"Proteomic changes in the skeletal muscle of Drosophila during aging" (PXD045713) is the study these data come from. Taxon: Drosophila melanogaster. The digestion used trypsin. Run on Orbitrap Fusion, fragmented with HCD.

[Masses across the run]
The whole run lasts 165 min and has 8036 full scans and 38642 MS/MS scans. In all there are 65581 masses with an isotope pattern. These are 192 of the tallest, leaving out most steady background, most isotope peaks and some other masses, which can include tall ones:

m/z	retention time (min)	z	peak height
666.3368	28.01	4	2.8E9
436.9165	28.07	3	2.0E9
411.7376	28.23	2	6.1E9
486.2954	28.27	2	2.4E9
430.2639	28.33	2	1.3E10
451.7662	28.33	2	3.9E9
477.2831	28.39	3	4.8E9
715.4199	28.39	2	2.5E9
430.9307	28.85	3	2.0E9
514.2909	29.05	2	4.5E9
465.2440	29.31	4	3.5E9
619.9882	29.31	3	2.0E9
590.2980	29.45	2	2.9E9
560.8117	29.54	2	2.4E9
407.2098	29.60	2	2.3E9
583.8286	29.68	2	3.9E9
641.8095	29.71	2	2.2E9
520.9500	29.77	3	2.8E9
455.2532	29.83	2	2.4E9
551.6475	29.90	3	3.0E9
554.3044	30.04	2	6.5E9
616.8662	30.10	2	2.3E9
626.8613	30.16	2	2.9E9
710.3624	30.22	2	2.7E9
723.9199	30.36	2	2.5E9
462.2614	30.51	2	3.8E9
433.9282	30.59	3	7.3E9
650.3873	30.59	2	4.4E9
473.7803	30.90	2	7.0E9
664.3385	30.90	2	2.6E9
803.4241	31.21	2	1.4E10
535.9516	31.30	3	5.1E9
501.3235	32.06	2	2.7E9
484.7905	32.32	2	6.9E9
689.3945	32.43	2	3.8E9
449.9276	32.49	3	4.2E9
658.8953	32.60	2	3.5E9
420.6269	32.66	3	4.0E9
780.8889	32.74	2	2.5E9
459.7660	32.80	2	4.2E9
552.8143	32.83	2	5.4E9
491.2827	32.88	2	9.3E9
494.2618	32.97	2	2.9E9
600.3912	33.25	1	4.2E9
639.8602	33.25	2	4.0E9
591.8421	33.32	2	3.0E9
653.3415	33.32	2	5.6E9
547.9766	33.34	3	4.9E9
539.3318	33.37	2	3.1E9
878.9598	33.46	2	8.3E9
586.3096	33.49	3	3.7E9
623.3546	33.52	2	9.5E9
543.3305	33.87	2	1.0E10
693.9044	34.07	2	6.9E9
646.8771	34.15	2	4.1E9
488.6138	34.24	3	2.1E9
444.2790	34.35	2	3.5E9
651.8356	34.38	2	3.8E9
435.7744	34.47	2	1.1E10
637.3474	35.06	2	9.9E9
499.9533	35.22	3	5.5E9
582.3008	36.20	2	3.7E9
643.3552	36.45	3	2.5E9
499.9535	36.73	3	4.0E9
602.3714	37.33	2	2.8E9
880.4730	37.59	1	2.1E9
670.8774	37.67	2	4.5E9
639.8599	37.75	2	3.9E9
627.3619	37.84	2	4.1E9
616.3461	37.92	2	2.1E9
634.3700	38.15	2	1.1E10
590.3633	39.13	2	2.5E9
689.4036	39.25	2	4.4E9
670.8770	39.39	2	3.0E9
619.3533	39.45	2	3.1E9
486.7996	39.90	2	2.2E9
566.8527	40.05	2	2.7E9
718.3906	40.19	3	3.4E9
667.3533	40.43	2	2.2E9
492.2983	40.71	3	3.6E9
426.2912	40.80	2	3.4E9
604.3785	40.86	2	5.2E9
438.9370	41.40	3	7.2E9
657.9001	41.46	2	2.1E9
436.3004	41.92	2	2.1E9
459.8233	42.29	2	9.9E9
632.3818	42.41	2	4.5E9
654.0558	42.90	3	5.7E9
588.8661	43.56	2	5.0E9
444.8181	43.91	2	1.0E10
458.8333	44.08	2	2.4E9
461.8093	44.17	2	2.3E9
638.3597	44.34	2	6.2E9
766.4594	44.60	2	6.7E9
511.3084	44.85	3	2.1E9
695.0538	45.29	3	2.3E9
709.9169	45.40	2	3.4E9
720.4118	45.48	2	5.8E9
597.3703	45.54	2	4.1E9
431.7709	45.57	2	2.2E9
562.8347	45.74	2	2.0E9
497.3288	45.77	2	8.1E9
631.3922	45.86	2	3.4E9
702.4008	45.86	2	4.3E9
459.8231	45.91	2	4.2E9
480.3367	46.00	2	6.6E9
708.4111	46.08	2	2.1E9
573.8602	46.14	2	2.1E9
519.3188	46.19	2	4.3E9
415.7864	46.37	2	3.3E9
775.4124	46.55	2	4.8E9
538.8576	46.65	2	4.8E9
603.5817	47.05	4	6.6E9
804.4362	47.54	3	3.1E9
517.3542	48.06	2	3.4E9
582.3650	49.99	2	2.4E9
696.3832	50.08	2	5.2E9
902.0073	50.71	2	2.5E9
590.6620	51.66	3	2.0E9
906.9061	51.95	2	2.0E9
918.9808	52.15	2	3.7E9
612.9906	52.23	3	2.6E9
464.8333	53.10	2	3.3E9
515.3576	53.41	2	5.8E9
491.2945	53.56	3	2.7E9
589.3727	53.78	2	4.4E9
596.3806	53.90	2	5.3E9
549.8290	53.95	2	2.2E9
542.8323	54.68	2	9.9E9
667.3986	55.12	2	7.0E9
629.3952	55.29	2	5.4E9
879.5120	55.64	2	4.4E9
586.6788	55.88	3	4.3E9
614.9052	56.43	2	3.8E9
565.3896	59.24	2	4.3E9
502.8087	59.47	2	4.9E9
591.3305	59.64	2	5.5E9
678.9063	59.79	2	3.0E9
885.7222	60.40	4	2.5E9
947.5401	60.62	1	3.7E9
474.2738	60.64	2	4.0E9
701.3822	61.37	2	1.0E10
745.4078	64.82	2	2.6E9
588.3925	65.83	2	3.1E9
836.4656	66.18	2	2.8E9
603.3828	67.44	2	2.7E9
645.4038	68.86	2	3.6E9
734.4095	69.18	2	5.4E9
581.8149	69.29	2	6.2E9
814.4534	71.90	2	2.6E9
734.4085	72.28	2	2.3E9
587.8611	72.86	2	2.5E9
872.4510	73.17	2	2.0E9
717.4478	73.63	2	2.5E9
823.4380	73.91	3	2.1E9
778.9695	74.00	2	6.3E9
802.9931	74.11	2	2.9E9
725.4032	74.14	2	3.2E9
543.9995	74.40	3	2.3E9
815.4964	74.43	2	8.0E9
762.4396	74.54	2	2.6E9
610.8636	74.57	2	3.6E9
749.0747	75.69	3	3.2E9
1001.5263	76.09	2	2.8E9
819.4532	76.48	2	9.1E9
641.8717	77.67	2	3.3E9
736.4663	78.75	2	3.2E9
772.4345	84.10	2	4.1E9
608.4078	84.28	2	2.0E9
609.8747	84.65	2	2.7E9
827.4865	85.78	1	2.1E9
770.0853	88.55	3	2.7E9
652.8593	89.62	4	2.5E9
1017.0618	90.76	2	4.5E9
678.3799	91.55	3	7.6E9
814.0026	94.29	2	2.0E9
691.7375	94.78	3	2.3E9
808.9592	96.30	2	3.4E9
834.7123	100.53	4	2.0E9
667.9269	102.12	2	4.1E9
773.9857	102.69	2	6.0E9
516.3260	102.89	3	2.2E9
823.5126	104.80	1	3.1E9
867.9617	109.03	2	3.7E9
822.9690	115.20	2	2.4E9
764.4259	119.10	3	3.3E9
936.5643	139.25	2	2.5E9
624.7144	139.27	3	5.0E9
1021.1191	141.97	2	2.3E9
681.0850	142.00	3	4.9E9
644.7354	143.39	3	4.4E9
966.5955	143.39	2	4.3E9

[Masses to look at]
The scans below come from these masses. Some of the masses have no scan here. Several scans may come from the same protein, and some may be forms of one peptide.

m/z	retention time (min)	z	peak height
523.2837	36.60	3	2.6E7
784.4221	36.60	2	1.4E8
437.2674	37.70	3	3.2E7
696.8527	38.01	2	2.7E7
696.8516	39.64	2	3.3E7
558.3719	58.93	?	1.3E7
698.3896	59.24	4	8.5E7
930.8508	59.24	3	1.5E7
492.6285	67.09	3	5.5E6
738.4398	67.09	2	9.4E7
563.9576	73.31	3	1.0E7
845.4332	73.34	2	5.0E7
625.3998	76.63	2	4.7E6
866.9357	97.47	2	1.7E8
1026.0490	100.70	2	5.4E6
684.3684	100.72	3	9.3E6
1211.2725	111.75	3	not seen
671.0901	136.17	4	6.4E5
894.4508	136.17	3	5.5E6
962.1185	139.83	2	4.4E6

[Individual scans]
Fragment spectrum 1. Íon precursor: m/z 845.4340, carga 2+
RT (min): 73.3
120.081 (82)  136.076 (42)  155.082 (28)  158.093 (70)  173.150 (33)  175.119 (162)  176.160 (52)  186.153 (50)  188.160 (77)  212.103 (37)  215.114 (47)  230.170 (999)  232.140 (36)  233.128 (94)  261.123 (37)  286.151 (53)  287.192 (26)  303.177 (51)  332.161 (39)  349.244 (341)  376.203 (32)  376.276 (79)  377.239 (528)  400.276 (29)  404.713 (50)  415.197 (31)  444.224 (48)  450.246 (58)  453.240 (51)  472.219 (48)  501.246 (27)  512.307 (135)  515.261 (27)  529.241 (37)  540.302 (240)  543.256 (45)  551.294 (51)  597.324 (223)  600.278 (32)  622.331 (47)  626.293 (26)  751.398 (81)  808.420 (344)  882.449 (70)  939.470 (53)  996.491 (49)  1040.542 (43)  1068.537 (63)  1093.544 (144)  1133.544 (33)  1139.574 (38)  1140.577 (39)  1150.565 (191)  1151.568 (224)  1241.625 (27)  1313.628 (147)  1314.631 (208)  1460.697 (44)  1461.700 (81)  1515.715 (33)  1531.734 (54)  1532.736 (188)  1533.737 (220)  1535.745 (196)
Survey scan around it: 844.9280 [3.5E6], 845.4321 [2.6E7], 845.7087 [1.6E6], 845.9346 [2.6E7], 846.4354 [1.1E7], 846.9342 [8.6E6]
Peak identities: 230.170: tag ion, 377.239: b1, 808.420: b6, 349.244: a1, 540.302: b2, 1151.568: y12 isotope, 597.324: b3, 1314.631: y13 isotope, 1150.565: y12, 175.119: y1, 1313.628: y13, 1093.544: y11, 512.307: a2, 233.128: PY-CO internal, 120.081: imm F, 751.398: b5, 158.093: y1-NH3, 882.449: y8, 1068.537: b8, 450.246: y4, 939.470: y9, 286.151: y3-NH3, 551.294: y5, 303.177: y3, 996.491: y10, 472.219: PGGPY internal, 215.114: y2-NH3, 622.331: y6, 543.256: PGGPYA internal, 1040.542: a8, 136.076: imm Y, 1140.577: b9 isotope, 332.161: PYA internal, 1139.574: b9, 212.103: GPG internal, 261.123: PY internal, 232.140: y2, 1133.544: y12-NH3, 155.082: GP internal
Top hit: [+229.1629]-FYGPGGPYATFAGR - 99%

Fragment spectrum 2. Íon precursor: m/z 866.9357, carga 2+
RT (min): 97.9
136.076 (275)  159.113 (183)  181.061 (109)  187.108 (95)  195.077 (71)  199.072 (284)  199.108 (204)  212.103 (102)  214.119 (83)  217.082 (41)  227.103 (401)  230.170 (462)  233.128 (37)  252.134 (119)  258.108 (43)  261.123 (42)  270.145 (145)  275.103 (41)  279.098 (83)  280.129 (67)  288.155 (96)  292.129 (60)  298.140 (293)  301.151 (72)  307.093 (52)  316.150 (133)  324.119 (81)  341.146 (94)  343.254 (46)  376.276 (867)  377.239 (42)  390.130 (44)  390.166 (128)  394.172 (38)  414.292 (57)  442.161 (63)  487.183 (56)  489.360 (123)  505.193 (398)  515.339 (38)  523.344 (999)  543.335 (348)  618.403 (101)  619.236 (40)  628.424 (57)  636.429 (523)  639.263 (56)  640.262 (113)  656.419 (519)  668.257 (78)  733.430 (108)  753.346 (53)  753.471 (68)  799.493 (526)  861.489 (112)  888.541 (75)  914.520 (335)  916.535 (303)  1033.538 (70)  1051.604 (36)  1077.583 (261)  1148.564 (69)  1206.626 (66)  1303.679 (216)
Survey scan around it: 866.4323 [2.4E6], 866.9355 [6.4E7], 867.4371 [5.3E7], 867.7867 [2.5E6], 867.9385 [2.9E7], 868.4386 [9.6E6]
Peak identities: 523.344: y2, 376.276: y1, 799.493: y4, 636.429: y3, 230.170: tag ion, 227.103: PE internal, 505.193: PEYD internal, 914.520: y5, 298.140: b3-H2O, 199.072: b2-H2O, 136.076: imm Y, 1077.583: y6, 1303.679: y8, 199.108: PE-CO internal, 159.113: SV-CO internal, 316.150: b3, 390.166: PEY internal, 212.103: NP internal, 288.155: a3, 187.108: SV internal, 341.146: NPE internal, 214.119: VN internal, 279.098: YD internal, 668.257: PEYDY internal, 301.151: SVN internal, 1206.626: y7, 442.161: YDY internal, 639.263: b6-NH3, 217.082: b2
Top hit: [+42.0106]-SSVNPEYDYLFK[+229.1629] - 99%

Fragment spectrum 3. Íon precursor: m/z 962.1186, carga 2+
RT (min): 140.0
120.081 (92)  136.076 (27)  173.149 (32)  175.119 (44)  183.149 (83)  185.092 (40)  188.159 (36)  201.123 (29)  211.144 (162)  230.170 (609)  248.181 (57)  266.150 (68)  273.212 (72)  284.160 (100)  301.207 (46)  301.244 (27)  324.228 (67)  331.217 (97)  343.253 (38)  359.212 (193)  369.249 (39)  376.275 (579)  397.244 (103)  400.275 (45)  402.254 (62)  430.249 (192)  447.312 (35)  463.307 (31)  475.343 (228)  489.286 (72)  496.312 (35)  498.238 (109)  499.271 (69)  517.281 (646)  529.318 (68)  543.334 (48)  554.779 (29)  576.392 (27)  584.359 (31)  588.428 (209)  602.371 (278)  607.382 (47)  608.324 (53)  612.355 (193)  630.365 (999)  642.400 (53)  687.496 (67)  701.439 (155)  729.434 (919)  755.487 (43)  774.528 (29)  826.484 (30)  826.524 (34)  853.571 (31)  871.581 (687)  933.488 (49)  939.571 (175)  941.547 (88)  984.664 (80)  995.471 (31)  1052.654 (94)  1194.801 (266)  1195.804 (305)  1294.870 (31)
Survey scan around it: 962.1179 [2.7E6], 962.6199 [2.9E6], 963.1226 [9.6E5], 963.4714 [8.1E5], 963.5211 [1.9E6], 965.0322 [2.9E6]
Peak identities: 630.365: b4, 729.434: b5, 871.581: y6, 517.281: b3, 230.170: tag ion, 376.275: y1, 1195.804: y9 isotope, 602.371: a4, 1194.801: y9, 475.343: y2, 588.428: y3, 359.212: b1, 612.355: b4-H2O, 430.249: b2, 939.571: b7, 211.144: PL internal, 701.439: a5, 397.244: SLVP internal, 284.160: PSV internal, 331.217: a1, 1052.654: b8, 183.149: PL-CO internal, 984.664: y7, 489.286: a3, 499.271: b3-H2O, 266.150: PSV-H2O internal, 687.496: y4, 324.228: PLI internal, 402.254: a2, 607.382: PLIPSV internal, 185.092: PS internal, 496.312: PSVLV internal, 853.571: y6-H2O, 826.484: b6, 201.123: SL internal, 774.528: y5
Top hit: [+229.1629]-EASLVPLIPSVLVK[+229.1629] - 99%

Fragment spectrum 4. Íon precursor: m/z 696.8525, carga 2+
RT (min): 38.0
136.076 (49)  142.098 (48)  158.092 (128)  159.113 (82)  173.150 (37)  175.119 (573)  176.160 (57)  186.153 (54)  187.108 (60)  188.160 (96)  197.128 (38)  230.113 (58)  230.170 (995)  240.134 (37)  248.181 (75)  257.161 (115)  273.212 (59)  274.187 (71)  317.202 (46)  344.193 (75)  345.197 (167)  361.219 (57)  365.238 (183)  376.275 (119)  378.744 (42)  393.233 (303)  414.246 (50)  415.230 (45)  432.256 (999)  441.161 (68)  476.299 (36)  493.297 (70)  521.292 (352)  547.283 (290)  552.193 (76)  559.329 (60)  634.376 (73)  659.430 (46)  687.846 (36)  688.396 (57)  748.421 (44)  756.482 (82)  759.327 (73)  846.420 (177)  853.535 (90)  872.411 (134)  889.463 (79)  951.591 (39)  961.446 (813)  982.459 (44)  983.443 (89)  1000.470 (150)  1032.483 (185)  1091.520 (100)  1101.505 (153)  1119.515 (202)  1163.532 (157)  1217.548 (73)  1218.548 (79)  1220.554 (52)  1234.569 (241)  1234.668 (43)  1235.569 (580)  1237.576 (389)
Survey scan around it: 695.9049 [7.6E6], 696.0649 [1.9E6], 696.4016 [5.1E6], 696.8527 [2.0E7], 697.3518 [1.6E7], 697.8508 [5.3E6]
Peak identities: nothing assigned
Top hit: unknown

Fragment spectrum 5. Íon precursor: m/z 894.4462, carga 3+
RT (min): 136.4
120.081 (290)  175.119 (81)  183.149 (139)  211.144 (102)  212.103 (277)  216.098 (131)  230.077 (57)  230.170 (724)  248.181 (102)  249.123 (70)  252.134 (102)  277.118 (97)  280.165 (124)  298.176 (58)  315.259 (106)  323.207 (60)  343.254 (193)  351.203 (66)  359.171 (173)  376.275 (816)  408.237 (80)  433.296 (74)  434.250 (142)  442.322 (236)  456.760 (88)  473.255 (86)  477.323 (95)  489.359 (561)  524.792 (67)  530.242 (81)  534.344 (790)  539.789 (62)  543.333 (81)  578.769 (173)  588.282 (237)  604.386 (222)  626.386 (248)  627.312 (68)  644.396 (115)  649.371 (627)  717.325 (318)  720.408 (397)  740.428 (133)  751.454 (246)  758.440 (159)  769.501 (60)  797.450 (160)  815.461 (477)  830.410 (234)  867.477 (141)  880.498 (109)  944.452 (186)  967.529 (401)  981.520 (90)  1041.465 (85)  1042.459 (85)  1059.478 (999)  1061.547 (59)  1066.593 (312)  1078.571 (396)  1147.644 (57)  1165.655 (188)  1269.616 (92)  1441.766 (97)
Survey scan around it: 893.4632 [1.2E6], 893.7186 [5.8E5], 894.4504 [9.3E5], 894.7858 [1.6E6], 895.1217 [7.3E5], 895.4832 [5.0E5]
Peak identities: 1059.478: b7, 376.275: y1, 230.170: tag ion, 489.359: y2, 967.529: y6, 717.325: b4, 1066.593: y7, 120.081: imm F, 751.454: y4, 588.282: b3, 830.410: b5, 604.386: y3, 944.452: b6, 280.165: PLS-H2O internal, 880.498: y5, 1269.616: b9, 473.255: b2, 1042.459: b7-NH3, 1041.465: b7-H2O, 524.792: y7-H2O++, 298.176: PLS internal
Top hit: [+229.1629]-QDDELNDPLSQMVSEFDLK[+229.1629] - 90%

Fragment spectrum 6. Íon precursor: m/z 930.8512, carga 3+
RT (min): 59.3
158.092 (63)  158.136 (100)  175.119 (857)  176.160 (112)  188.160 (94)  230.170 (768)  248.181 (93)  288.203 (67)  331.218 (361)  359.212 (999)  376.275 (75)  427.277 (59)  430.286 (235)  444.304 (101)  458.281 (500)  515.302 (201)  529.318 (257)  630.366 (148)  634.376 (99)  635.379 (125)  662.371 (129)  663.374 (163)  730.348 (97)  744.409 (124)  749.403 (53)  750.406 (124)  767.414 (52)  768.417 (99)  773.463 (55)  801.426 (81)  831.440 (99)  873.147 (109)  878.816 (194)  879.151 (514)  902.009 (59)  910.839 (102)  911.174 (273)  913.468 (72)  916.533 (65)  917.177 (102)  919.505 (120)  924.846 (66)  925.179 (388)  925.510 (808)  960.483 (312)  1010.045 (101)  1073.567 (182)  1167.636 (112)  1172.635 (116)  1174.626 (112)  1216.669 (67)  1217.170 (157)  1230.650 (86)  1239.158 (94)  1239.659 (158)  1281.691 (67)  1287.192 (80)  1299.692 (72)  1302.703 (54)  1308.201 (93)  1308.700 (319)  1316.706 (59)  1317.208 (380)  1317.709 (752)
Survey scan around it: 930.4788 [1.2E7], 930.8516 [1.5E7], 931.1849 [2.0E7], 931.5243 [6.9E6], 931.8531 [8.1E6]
Peak identities: 359.212: b1, 175.119: y1, 925.510: parent-NH3+++ isotope, 230.170: tag ion, 458.281: b2, 925.179: parent-NH3+++, 331.218: y2, 960.483: b7, 529.318: b3, 430.286: a2, 1073.567: b8, 1217.170: y20++ isotope, 630.366: b4, 744.409: b5, 1172.635: b9, 444.304: y3, 831.440: b6, 1216.669: y20++, 924.846: parent-H2O+++, 158.092: y1-NH3, 427.277: y3-NH3, 773.463: y6
Top hit: [+229.1629]-EVATNSELVQSGK[+229.1629]SEISELRR - 99%

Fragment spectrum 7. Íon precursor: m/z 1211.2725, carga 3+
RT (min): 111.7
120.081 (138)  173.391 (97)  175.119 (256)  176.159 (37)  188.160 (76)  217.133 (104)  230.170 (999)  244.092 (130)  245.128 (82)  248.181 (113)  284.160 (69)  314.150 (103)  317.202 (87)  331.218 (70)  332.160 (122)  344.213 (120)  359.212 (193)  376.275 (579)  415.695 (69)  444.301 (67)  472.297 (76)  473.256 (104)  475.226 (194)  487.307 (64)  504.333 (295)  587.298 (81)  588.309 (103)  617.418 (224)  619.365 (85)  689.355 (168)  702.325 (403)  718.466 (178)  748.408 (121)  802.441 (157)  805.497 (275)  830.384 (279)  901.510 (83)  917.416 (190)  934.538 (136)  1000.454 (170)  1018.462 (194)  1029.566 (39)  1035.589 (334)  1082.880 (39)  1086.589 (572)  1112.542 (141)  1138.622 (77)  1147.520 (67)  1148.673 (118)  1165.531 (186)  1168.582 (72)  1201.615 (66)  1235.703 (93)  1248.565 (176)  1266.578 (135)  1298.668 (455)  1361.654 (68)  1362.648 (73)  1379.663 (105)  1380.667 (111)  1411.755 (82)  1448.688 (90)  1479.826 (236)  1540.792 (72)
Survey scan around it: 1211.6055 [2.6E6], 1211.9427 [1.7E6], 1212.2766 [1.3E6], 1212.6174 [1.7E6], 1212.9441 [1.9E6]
Peak identities: 230.170: tag ion, 376.275: y1, 1298.668: y21-H2O++, 702.325: b4, 1035.589: y7, 504.333: y2, 830.384: b5, 805.497: y5, 1479.826: y11, 617.418: y3, 1018.462: b7, 917.416: b6, 1165.531: b8, 718.466: y4, 1248.565: b9-H2O, 1000.454: b7-H2O, 120.081: imm F, 934.538: y6, 1266.578: b9, 244.092: EN internal, 332.160: PFS internal, 344.213: b1, 1148.673: y8, 1380.667: b10 isotope, 1379.663: b10, 217.133: PF-CO internal, 473.256: b2, 314.150: PFS-H2O internal, 1235.703: y9, 1448.688: b11-H2O, 245.128: PF internal, 587.298: b3, 1362.648: b10-NH3, 1361.654: b10-H2O, 1147.520: b8-H2O, 487.307: y2-NH3
Top hit: [+229.1629]-NENDQSTFTLSVNEQDTPFSLTESTLQK[+229.1629] - 99%

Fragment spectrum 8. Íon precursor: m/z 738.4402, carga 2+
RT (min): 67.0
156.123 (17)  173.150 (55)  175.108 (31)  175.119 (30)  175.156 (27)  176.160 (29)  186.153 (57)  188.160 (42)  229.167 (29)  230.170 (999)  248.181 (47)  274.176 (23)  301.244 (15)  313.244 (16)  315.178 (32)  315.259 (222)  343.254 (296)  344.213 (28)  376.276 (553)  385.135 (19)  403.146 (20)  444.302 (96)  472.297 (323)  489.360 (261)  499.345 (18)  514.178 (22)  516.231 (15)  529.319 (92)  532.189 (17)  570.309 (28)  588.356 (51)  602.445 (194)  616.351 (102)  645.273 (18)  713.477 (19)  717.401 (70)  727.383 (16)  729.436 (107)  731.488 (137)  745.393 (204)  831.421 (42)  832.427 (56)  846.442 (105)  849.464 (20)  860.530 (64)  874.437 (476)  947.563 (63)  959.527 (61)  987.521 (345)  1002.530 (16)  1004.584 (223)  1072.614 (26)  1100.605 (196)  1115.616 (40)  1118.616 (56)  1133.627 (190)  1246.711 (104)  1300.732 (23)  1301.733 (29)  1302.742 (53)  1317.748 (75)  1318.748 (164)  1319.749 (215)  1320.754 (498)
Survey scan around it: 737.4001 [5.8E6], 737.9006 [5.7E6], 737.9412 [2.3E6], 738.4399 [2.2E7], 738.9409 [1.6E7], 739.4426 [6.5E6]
Peak identities: 230.170: tag ion, 376.276: y1, 874.437: b6, 987.521: b7, 472.297: b2, 343.254: b1, 489.360: y2, 1004.584: y7, 315.259: a1, 745.393: b5, 1100.605: b8, 602.445: y3, 1133.627: y8, 731.488: y4, 729.436: parent-H2O++, 846.442: a6, 616.351: b4, 444.302: a2, 529.319: b3, 717.401: a5, 860.530: y5, 947.563: y6, 959.527: a7, 588.356: a4, 1115.616: y8-H2O, 1072.614: a8, 403.146: EGSE internal, 713.477: y4-H2O, 727.383: b5-H2O
Top hit: [+229.1629]-LEGSEELLK[+229.1629] - 99%

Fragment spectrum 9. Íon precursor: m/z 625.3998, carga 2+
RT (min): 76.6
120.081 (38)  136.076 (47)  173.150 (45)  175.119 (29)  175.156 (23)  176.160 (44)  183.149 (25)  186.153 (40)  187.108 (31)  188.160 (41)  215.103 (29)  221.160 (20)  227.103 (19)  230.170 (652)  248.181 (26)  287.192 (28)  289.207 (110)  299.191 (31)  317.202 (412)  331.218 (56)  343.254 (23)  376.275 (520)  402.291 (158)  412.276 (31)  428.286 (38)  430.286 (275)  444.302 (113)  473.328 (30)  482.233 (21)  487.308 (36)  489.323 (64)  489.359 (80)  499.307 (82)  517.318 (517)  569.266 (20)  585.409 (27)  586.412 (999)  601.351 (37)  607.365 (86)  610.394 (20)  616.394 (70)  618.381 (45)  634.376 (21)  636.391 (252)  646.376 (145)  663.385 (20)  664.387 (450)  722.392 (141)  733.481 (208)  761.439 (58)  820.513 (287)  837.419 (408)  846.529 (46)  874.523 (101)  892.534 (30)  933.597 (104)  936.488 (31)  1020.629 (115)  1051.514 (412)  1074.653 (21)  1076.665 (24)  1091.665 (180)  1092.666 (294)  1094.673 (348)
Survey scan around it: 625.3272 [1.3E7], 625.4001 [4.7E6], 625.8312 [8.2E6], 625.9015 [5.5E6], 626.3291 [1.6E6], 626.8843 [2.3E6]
Peak identities: 586.412: y3, 230.170: tag ion, 376.275: y1, 517.318: b3, 664.387: b4, 317.202: b1, 820.513: y5, 430.286: b2, 636.391: a4, 733.481: y4, 402.291: a2, 646.376: b4-H2O, 289.207: a1, 933.597: y6, 874.523: b6, 499.307: b3-H2O, 489.359: y2, 616.394: parent-H2O++, 489.323: a3, 761.439: b5, 846.529: a6, 120.081: imm F, 412.276: b2-H2O
Top hit: [+229.1629]-SISFPIK[+229.1629] - 99%

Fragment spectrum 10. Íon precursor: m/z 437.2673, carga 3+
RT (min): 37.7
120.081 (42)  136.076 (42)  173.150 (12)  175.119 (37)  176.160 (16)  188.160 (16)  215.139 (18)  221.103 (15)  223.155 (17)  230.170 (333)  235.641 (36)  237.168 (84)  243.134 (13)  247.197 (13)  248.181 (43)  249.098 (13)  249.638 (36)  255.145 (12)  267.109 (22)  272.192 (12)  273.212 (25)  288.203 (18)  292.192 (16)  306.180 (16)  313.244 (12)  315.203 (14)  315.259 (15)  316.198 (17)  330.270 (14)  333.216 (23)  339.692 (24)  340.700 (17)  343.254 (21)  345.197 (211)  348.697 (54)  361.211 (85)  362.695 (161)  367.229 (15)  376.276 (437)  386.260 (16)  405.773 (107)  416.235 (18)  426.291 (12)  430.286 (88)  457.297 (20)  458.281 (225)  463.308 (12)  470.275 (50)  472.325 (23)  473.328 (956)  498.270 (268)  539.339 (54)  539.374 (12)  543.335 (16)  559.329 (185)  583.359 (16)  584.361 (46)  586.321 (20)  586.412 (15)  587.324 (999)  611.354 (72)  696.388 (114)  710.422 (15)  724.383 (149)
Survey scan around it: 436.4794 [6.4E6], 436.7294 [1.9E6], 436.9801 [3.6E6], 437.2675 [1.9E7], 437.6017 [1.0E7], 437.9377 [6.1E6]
Peak identities: 587.324: b3, 473.328: y2, 376.276: y1, 230.170: tag ion, 458.281: b2, 345.197: b1, 559.329: a3, 362.695: b4++, 724.383: b4, 696.388: a4, 430.286: a2, 237.168: y2++, 267.109: EH internal, 215.139: IE-CO internal, 586.412: y3, 243.134: IE internal, 249.098: EH-H2O internal
Top hit: [+229.1629]-DIEHIPK[+229.1629] - 85%

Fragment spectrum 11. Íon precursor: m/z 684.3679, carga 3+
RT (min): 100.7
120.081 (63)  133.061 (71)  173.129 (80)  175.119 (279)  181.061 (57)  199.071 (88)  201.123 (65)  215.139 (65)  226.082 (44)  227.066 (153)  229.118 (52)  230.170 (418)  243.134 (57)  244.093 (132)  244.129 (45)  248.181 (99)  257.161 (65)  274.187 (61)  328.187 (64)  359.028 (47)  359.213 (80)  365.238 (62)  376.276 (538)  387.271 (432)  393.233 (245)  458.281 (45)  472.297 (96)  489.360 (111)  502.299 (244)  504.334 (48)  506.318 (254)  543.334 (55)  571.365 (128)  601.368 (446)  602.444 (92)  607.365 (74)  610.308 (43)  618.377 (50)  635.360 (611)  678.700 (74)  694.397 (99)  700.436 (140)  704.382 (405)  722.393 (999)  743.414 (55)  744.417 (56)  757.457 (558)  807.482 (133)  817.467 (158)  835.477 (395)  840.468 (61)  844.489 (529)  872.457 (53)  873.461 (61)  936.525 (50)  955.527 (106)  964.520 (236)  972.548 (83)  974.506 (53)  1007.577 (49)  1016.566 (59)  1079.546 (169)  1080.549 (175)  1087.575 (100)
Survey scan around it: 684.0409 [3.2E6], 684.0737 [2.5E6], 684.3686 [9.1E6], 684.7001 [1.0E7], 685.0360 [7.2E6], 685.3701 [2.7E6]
Peak identities: 722.393: b4, 635.360: b3, 757.457: y7, 844.489: y8, 601.368: y5, 387.271: y3, 230.170: tag ion, 704.382: b4-H2O, 835.477: b5, 175.119: y1, 506.318: b2, 393.233: b1, 502.299: y4, 964.520: b6, 1080.549: b7 isotope, 1079.546: b7, 817.467: b5-H2O, 700.436: y6, 807.482: a5, 244.093: DQ internal, 955.527: y9-NH3, 1087.575: y10, 694.397: a4, 972.548: y9, 173.129: SL-CO internal, 607.365: a3, 257.161: y2-NH3, 201.123: SL internal, 215.139: LE-CO internal, 328.187: VDL internal, 365.238: a1, 274.187: y2, 243.134: LE internal, 229.118: DL internal, 936.525: a6, 244.129: SGV internal
Top hit: [+229.1629]-YLESLEDQSGVVDLVR - 99%

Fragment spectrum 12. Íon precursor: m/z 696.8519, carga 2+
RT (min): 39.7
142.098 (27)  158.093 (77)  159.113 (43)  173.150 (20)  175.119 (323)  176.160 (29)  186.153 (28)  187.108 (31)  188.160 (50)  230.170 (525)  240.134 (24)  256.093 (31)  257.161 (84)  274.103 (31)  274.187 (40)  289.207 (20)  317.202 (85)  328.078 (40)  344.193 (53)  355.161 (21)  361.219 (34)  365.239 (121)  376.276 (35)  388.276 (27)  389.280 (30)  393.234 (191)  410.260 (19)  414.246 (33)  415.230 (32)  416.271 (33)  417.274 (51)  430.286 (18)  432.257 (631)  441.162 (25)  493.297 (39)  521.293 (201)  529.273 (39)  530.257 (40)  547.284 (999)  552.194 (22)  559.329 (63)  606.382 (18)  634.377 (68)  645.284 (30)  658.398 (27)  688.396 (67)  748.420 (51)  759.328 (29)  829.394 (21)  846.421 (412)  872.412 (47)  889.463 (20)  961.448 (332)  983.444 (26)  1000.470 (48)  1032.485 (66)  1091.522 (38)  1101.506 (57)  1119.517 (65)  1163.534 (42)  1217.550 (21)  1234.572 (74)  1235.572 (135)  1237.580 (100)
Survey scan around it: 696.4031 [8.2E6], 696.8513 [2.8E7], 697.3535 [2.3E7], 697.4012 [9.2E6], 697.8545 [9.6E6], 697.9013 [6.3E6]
Peak identities: 230.170: tag ion, 846.421: b5-NH3, 175.119: y1, 521.293: b2, 393.234: b1, 365.239: a1, 158.093: y1-NH3, 748.420: b4, 1000.470: y8, 872.412: y7, 530.257: y4, 493.297: a2, 645.284: y5, 983.444: y8-NH3
Top hit: [+229.1629]-YQNLDM[+15.9949]AHR - 30%

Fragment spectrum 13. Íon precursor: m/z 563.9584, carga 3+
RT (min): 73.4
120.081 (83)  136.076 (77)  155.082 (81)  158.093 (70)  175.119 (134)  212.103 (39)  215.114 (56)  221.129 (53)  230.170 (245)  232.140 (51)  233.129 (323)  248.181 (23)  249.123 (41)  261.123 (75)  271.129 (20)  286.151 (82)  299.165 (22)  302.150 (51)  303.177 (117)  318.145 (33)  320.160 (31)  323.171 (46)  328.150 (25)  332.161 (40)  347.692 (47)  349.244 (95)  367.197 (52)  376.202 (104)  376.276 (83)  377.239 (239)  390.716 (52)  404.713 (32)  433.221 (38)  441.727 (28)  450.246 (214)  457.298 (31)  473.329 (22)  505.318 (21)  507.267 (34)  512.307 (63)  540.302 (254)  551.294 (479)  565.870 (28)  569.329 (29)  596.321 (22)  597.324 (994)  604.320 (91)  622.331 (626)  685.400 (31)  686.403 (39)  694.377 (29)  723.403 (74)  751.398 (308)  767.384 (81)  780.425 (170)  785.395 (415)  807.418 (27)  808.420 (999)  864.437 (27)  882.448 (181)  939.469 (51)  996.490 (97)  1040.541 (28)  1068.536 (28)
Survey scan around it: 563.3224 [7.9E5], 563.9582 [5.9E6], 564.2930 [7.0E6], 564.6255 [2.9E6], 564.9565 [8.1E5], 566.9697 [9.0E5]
Same neutral mass as scan 1, at another charge and at about the same time. Shared peaks include that scan's y2, y3, y4, y5, y6, y8, y9 and y10.
Peak identities: 808.420: b6, 597.324: b3, 622.331: y6, 551.294: y5, 785.395: y7, 233.129: PY-CO internal, 751.398: b5, 540.302: b2, 230.170: tag ion, 377.239: b1, 450.246: y4, 882.448: y8, 780.425: a6, 175.119: y1, 303.177: y3, 996.490: y10, 349.244: a1, 604.320: y6-H2O, 120.081: imm F, 286.151: y3-NH3, 155.082: GP internal, 767.384: y7-H2O, 136.076: imm Y, 261.123: PY internal, 723.403: a5, 158.093: y1-NH3, 512.307: a2, 215.114: y2-NH3, 221.129: TF-CO internal, 939.469: y9, 232.140: y2, 302.150: ATF-H2O internal, 249.123: TF internal, 332.161: PYA internal, 212.103: GPG internal, 433.221: y4-NH3, 318.145: YGP internal, 320.160: ATF internal, 694.377: b4, 569.329: a3, 1068.536: b8, 1040.541: a8, 441.727: y8++, 864.437: y8-H2O
Top hit: [+229.1629]-FYGPGGPYATFAGR - 99%

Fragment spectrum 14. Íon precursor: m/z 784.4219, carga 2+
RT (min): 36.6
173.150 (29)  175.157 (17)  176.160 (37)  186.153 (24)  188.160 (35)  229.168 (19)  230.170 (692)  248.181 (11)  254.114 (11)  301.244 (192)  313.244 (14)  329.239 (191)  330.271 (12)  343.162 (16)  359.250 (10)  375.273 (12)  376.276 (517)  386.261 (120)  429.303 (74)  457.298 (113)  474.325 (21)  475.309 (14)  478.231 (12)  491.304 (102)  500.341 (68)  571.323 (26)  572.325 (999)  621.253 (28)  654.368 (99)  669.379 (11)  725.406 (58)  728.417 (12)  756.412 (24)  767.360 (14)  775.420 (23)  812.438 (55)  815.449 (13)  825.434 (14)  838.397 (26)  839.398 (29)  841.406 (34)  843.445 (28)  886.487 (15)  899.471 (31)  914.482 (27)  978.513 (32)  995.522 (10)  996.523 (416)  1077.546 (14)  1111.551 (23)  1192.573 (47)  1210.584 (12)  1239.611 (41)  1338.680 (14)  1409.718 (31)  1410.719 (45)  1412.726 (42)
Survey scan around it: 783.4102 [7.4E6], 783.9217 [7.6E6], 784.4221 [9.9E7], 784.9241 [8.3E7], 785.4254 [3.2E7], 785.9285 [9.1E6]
Peak identities: 572.325: b4, 230.170: tag ion, 376.276: y1, 996.523: y7, 301.244: a1, 329.239: b1, 386.261: b2, 457.298: b3, 491.304: y2, 654.368: y3, 429.303: a3, 725.406: y4, 812.438: y5, 1192.573: b10, 1239.611: y10, 978.513: y7-H2O, 899.471: y6, 621.253: PSSAYD internal, 843.445: b7, 914.482: b8, 756.412: b6, 775.420: parent-H2O++, 1111.551: y8, 343.162: PSSA internal, 886.487: a8, 1077.546: b9, 825.434: b7-H2O, 815.449: a7, 728.417: a6, 669.379: b5, 359.250: y1-NH3
Top hit: [+229.1629]-VGADPSSAYDK[+229.1629] - 99%

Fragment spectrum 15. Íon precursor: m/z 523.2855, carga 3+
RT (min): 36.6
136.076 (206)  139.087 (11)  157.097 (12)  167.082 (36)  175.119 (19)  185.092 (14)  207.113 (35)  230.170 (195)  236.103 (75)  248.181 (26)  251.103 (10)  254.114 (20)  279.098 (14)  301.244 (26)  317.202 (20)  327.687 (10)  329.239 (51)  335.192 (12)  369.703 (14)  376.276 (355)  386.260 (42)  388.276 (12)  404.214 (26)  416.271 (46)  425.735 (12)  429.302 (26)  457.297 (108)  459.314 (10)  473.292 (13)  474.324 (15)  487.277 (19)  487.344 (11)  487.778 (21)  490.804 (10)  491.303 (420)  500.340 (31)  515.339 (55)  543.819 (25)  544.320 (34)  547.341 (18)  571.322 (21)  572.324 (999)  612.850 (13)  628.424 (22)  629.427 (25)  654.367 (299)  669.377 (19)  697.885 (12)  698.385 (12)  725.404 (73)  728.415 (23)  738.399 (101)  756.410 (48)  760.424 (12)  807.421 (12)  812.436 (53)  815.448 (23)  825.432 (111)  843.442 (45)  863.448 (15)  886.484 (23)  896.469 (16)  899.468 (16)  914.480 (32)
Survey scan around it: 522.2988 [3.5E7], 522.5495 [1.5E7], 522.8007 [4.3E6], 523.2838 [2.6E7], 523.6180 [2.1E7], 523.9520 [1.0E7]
The same neutral mass as scan 14, at another charge and at about the same time. Recurring here: that scan's b7, b8, y1, y2, y3, y4, y5 and y6.
Peak identities: 572.324: b4, 491.303: y2, 376.276: y1, 654.367: y3, 136.076: imm Y, 230.170: tag ion, 825.432: b7-H2O, 457.297: b3, 738.399: b6-H2O, 725.404: y4, 812.436: y5, 329.239: b1, 756.410: b6, 843.442: b7, 386.260: b2, 167.082: PS-H2O internal, 914.480: b8, 429.302: a3, 301.244: a1, 815.448: a7, 728.415: a6, 886.484: a8, 669.377: b5, 899.468: y6, 896.469: b8-H2O, 185.092: PS internal, 279.098: YD internal, 473.292: y2-H2O, 157.097: PS-CO internal, 251.103: YD-CO internal, 327.687: y3++
Top hit: [+229.1629]-VGADPSSAYDK[+229.1629] - 99%

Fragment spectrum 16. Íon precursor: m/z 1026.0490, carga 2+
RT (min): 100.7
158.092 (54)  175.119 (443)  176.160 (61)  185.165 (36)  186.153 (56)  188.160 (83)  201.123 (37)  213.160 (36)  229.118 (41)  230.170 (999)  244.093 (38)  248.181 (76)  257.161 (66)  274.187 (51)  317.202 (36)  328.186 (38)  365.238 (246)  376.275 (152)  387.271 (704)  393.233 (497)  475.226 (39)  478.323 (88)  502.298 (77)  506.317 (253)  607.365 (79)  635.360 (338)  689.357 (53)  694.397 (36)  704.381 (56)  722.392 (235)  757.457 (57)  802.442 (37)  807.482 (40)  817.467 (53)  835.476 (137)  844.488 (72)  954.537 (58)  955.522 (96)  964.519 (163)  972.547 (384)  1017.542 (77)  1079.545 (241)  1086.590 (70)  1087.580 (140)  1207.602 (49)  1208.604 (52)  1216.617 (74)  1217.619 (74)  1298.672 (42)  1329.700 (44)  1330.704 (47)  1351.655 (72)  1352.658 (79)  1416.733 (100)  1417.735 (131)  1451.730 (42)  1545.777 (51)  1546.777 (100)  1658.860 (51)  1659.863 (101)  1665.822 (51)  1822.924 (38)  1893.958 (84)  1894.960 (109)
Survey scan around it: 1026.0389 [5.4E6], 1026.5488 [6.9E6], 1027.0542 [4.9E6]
Same neutral mass as scan 11, in a different charge state and at about the same time. Shared peaks include scan 11's y1, y2, y3, y4, y7, y8, y9 and y10.
Peak identities: 230.170: tag ion, 387.271: y3, 393.233: b1, 175.119: y1, 972.547: y9, 635.360: b3, 506.317: b2, 365.238: a1, 1079.545: b7, 722.392: b4, 964.519: b6, 1087.580: y10, 835.476: b5, 1417.735: y13 isotope, 1659.863: y15 isotope, 1416.733: y13, 955.522: y9-NH3, 478.323: a2, 1352.658: b10 isotope, 607.365: a3, 1017.542: parent-NH3++, 502.298: y4, 1217.619: y11 isotope, 1216.617: y11, 1351.655: b10, 844.488: y8, 257.161: y2-NH3, 954.537: y9-H2O, 757.457: y7, 704.381: b4-H2O, 158.092: y1-NH3, 817.467: b5-H2O, 1208.604: b8 isotope, 1658.860: y15, 274.187: y2, 1545.777: y14, 1207.602: b8, 1330.704: y12 isotope, 1329.700: y12, 229.118: DL internal, 807.482: a5, 244.093: DQ internal, 328.186: VDL internal, 201.123: SL internal, 185.165: LV-CO internal, 694.397: a4, 213.160: LV internal
Top hit: [+229.1629]-YLESLEDQSGVVDLVR - 99%

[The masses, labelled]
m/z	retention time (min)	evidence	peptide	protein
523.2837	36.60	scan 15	[+229.1629]-VGADPSSAYDK[+229.1629]	MSBP
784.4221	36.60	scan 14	[+229.1629]-VGADPSSAYDK[+229.1629]	MSBP
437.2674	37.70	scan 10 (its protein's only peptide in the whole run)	[+229.1629]-DIEHIPK[+229.1629]	yata (rests on one peptide)
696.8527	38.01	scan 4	unassigned	-
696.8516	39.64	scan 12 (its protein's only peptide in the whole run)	[+229.1629]-YQNLDM[+15.9949]AHR (only a guess)	nito, if the peptide is right (rests on one peptide)
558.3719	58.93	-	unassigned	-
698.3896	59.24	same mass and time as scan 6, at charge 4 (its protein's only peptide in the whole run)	[+229.1629]-EVATNSELVQSGK[+229.1629]SEISELRR	KRT14 of Homo sapiens (or a close relative), a contaminant (rests on one peptide)
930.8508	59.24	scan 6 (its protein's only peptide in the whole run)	[+229.1629]-EVATNSELVQSGK[+229.1629]SEISELRR	KRT14 of Homo sapiens (or a close relative), a contaminant (rests on one peptide)
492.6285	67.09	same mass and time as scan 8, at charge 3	[+229.1629]-LEGSEELLK[+229.1629]	LD24471p (O77477)
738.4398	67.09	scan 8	[+229.1629]-LEGSEELLK[+229.1629]	LD24471p (O77477)
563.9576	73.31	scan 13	[+229.1629]-FYGPGGPYATFAGR	MSBP
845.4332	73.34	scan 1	[+229.1629]-FYGPGGPYATFAGR	MSBP
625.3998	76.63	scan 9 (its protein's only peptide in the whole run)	[+229.1629]-SISFPIK[+229.1629]	orb2 (rests on one peptide)
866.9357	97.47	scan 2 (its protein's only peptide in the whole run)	[+42.0106]-SSVNPEYDYLFK[+229.1629]	Rab1 (rests on one peptide)
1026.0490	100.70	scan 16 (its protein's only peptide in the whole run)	[+229.1629]-YLESLEDQSGVVDLVR	Prp39 (rests on one peptide)
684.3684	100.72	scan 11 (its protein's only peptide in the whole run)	[+229.1629]-YLESLEDQSGVVDLVR	Prp39 (rests on one peptide)
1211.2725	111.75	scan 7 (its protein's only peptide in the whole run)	[+229.1629]-NENDQSTFTLSVNEQDTPFSLTESTLQK[+229.1629]	Pi3K92E (rests on one peptide)
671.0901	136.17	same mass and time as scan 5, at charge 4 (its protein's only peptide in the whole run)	[+229.1629]-QDDELNDPLSQMVSEFDLK[+229.1629]	CG8202 (rests on one peptide)
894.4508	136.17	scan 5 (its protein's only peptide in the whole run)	[+229.1629]-QDDELNDPLSQMVSEFDLK[+229.1629]	CG8202 (rests on one peptide)
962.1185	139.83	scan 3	[+229.1629]-EASLVPLIPSVLVK[+229.1629]	LD24471p (O77477)

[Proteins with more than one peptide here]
- Scans 1, 13, 14 and 15: 2 peptides of LD12946p (MSBP, Q9VXM4). These scans cover residues 5-15 and 117-130 of its 248 residues.
- Scans 3 and 8: 2 peptides of LD24471p (LD24471, O77477). These scans cover residues 72-85 and 268-276 of its 406 residues.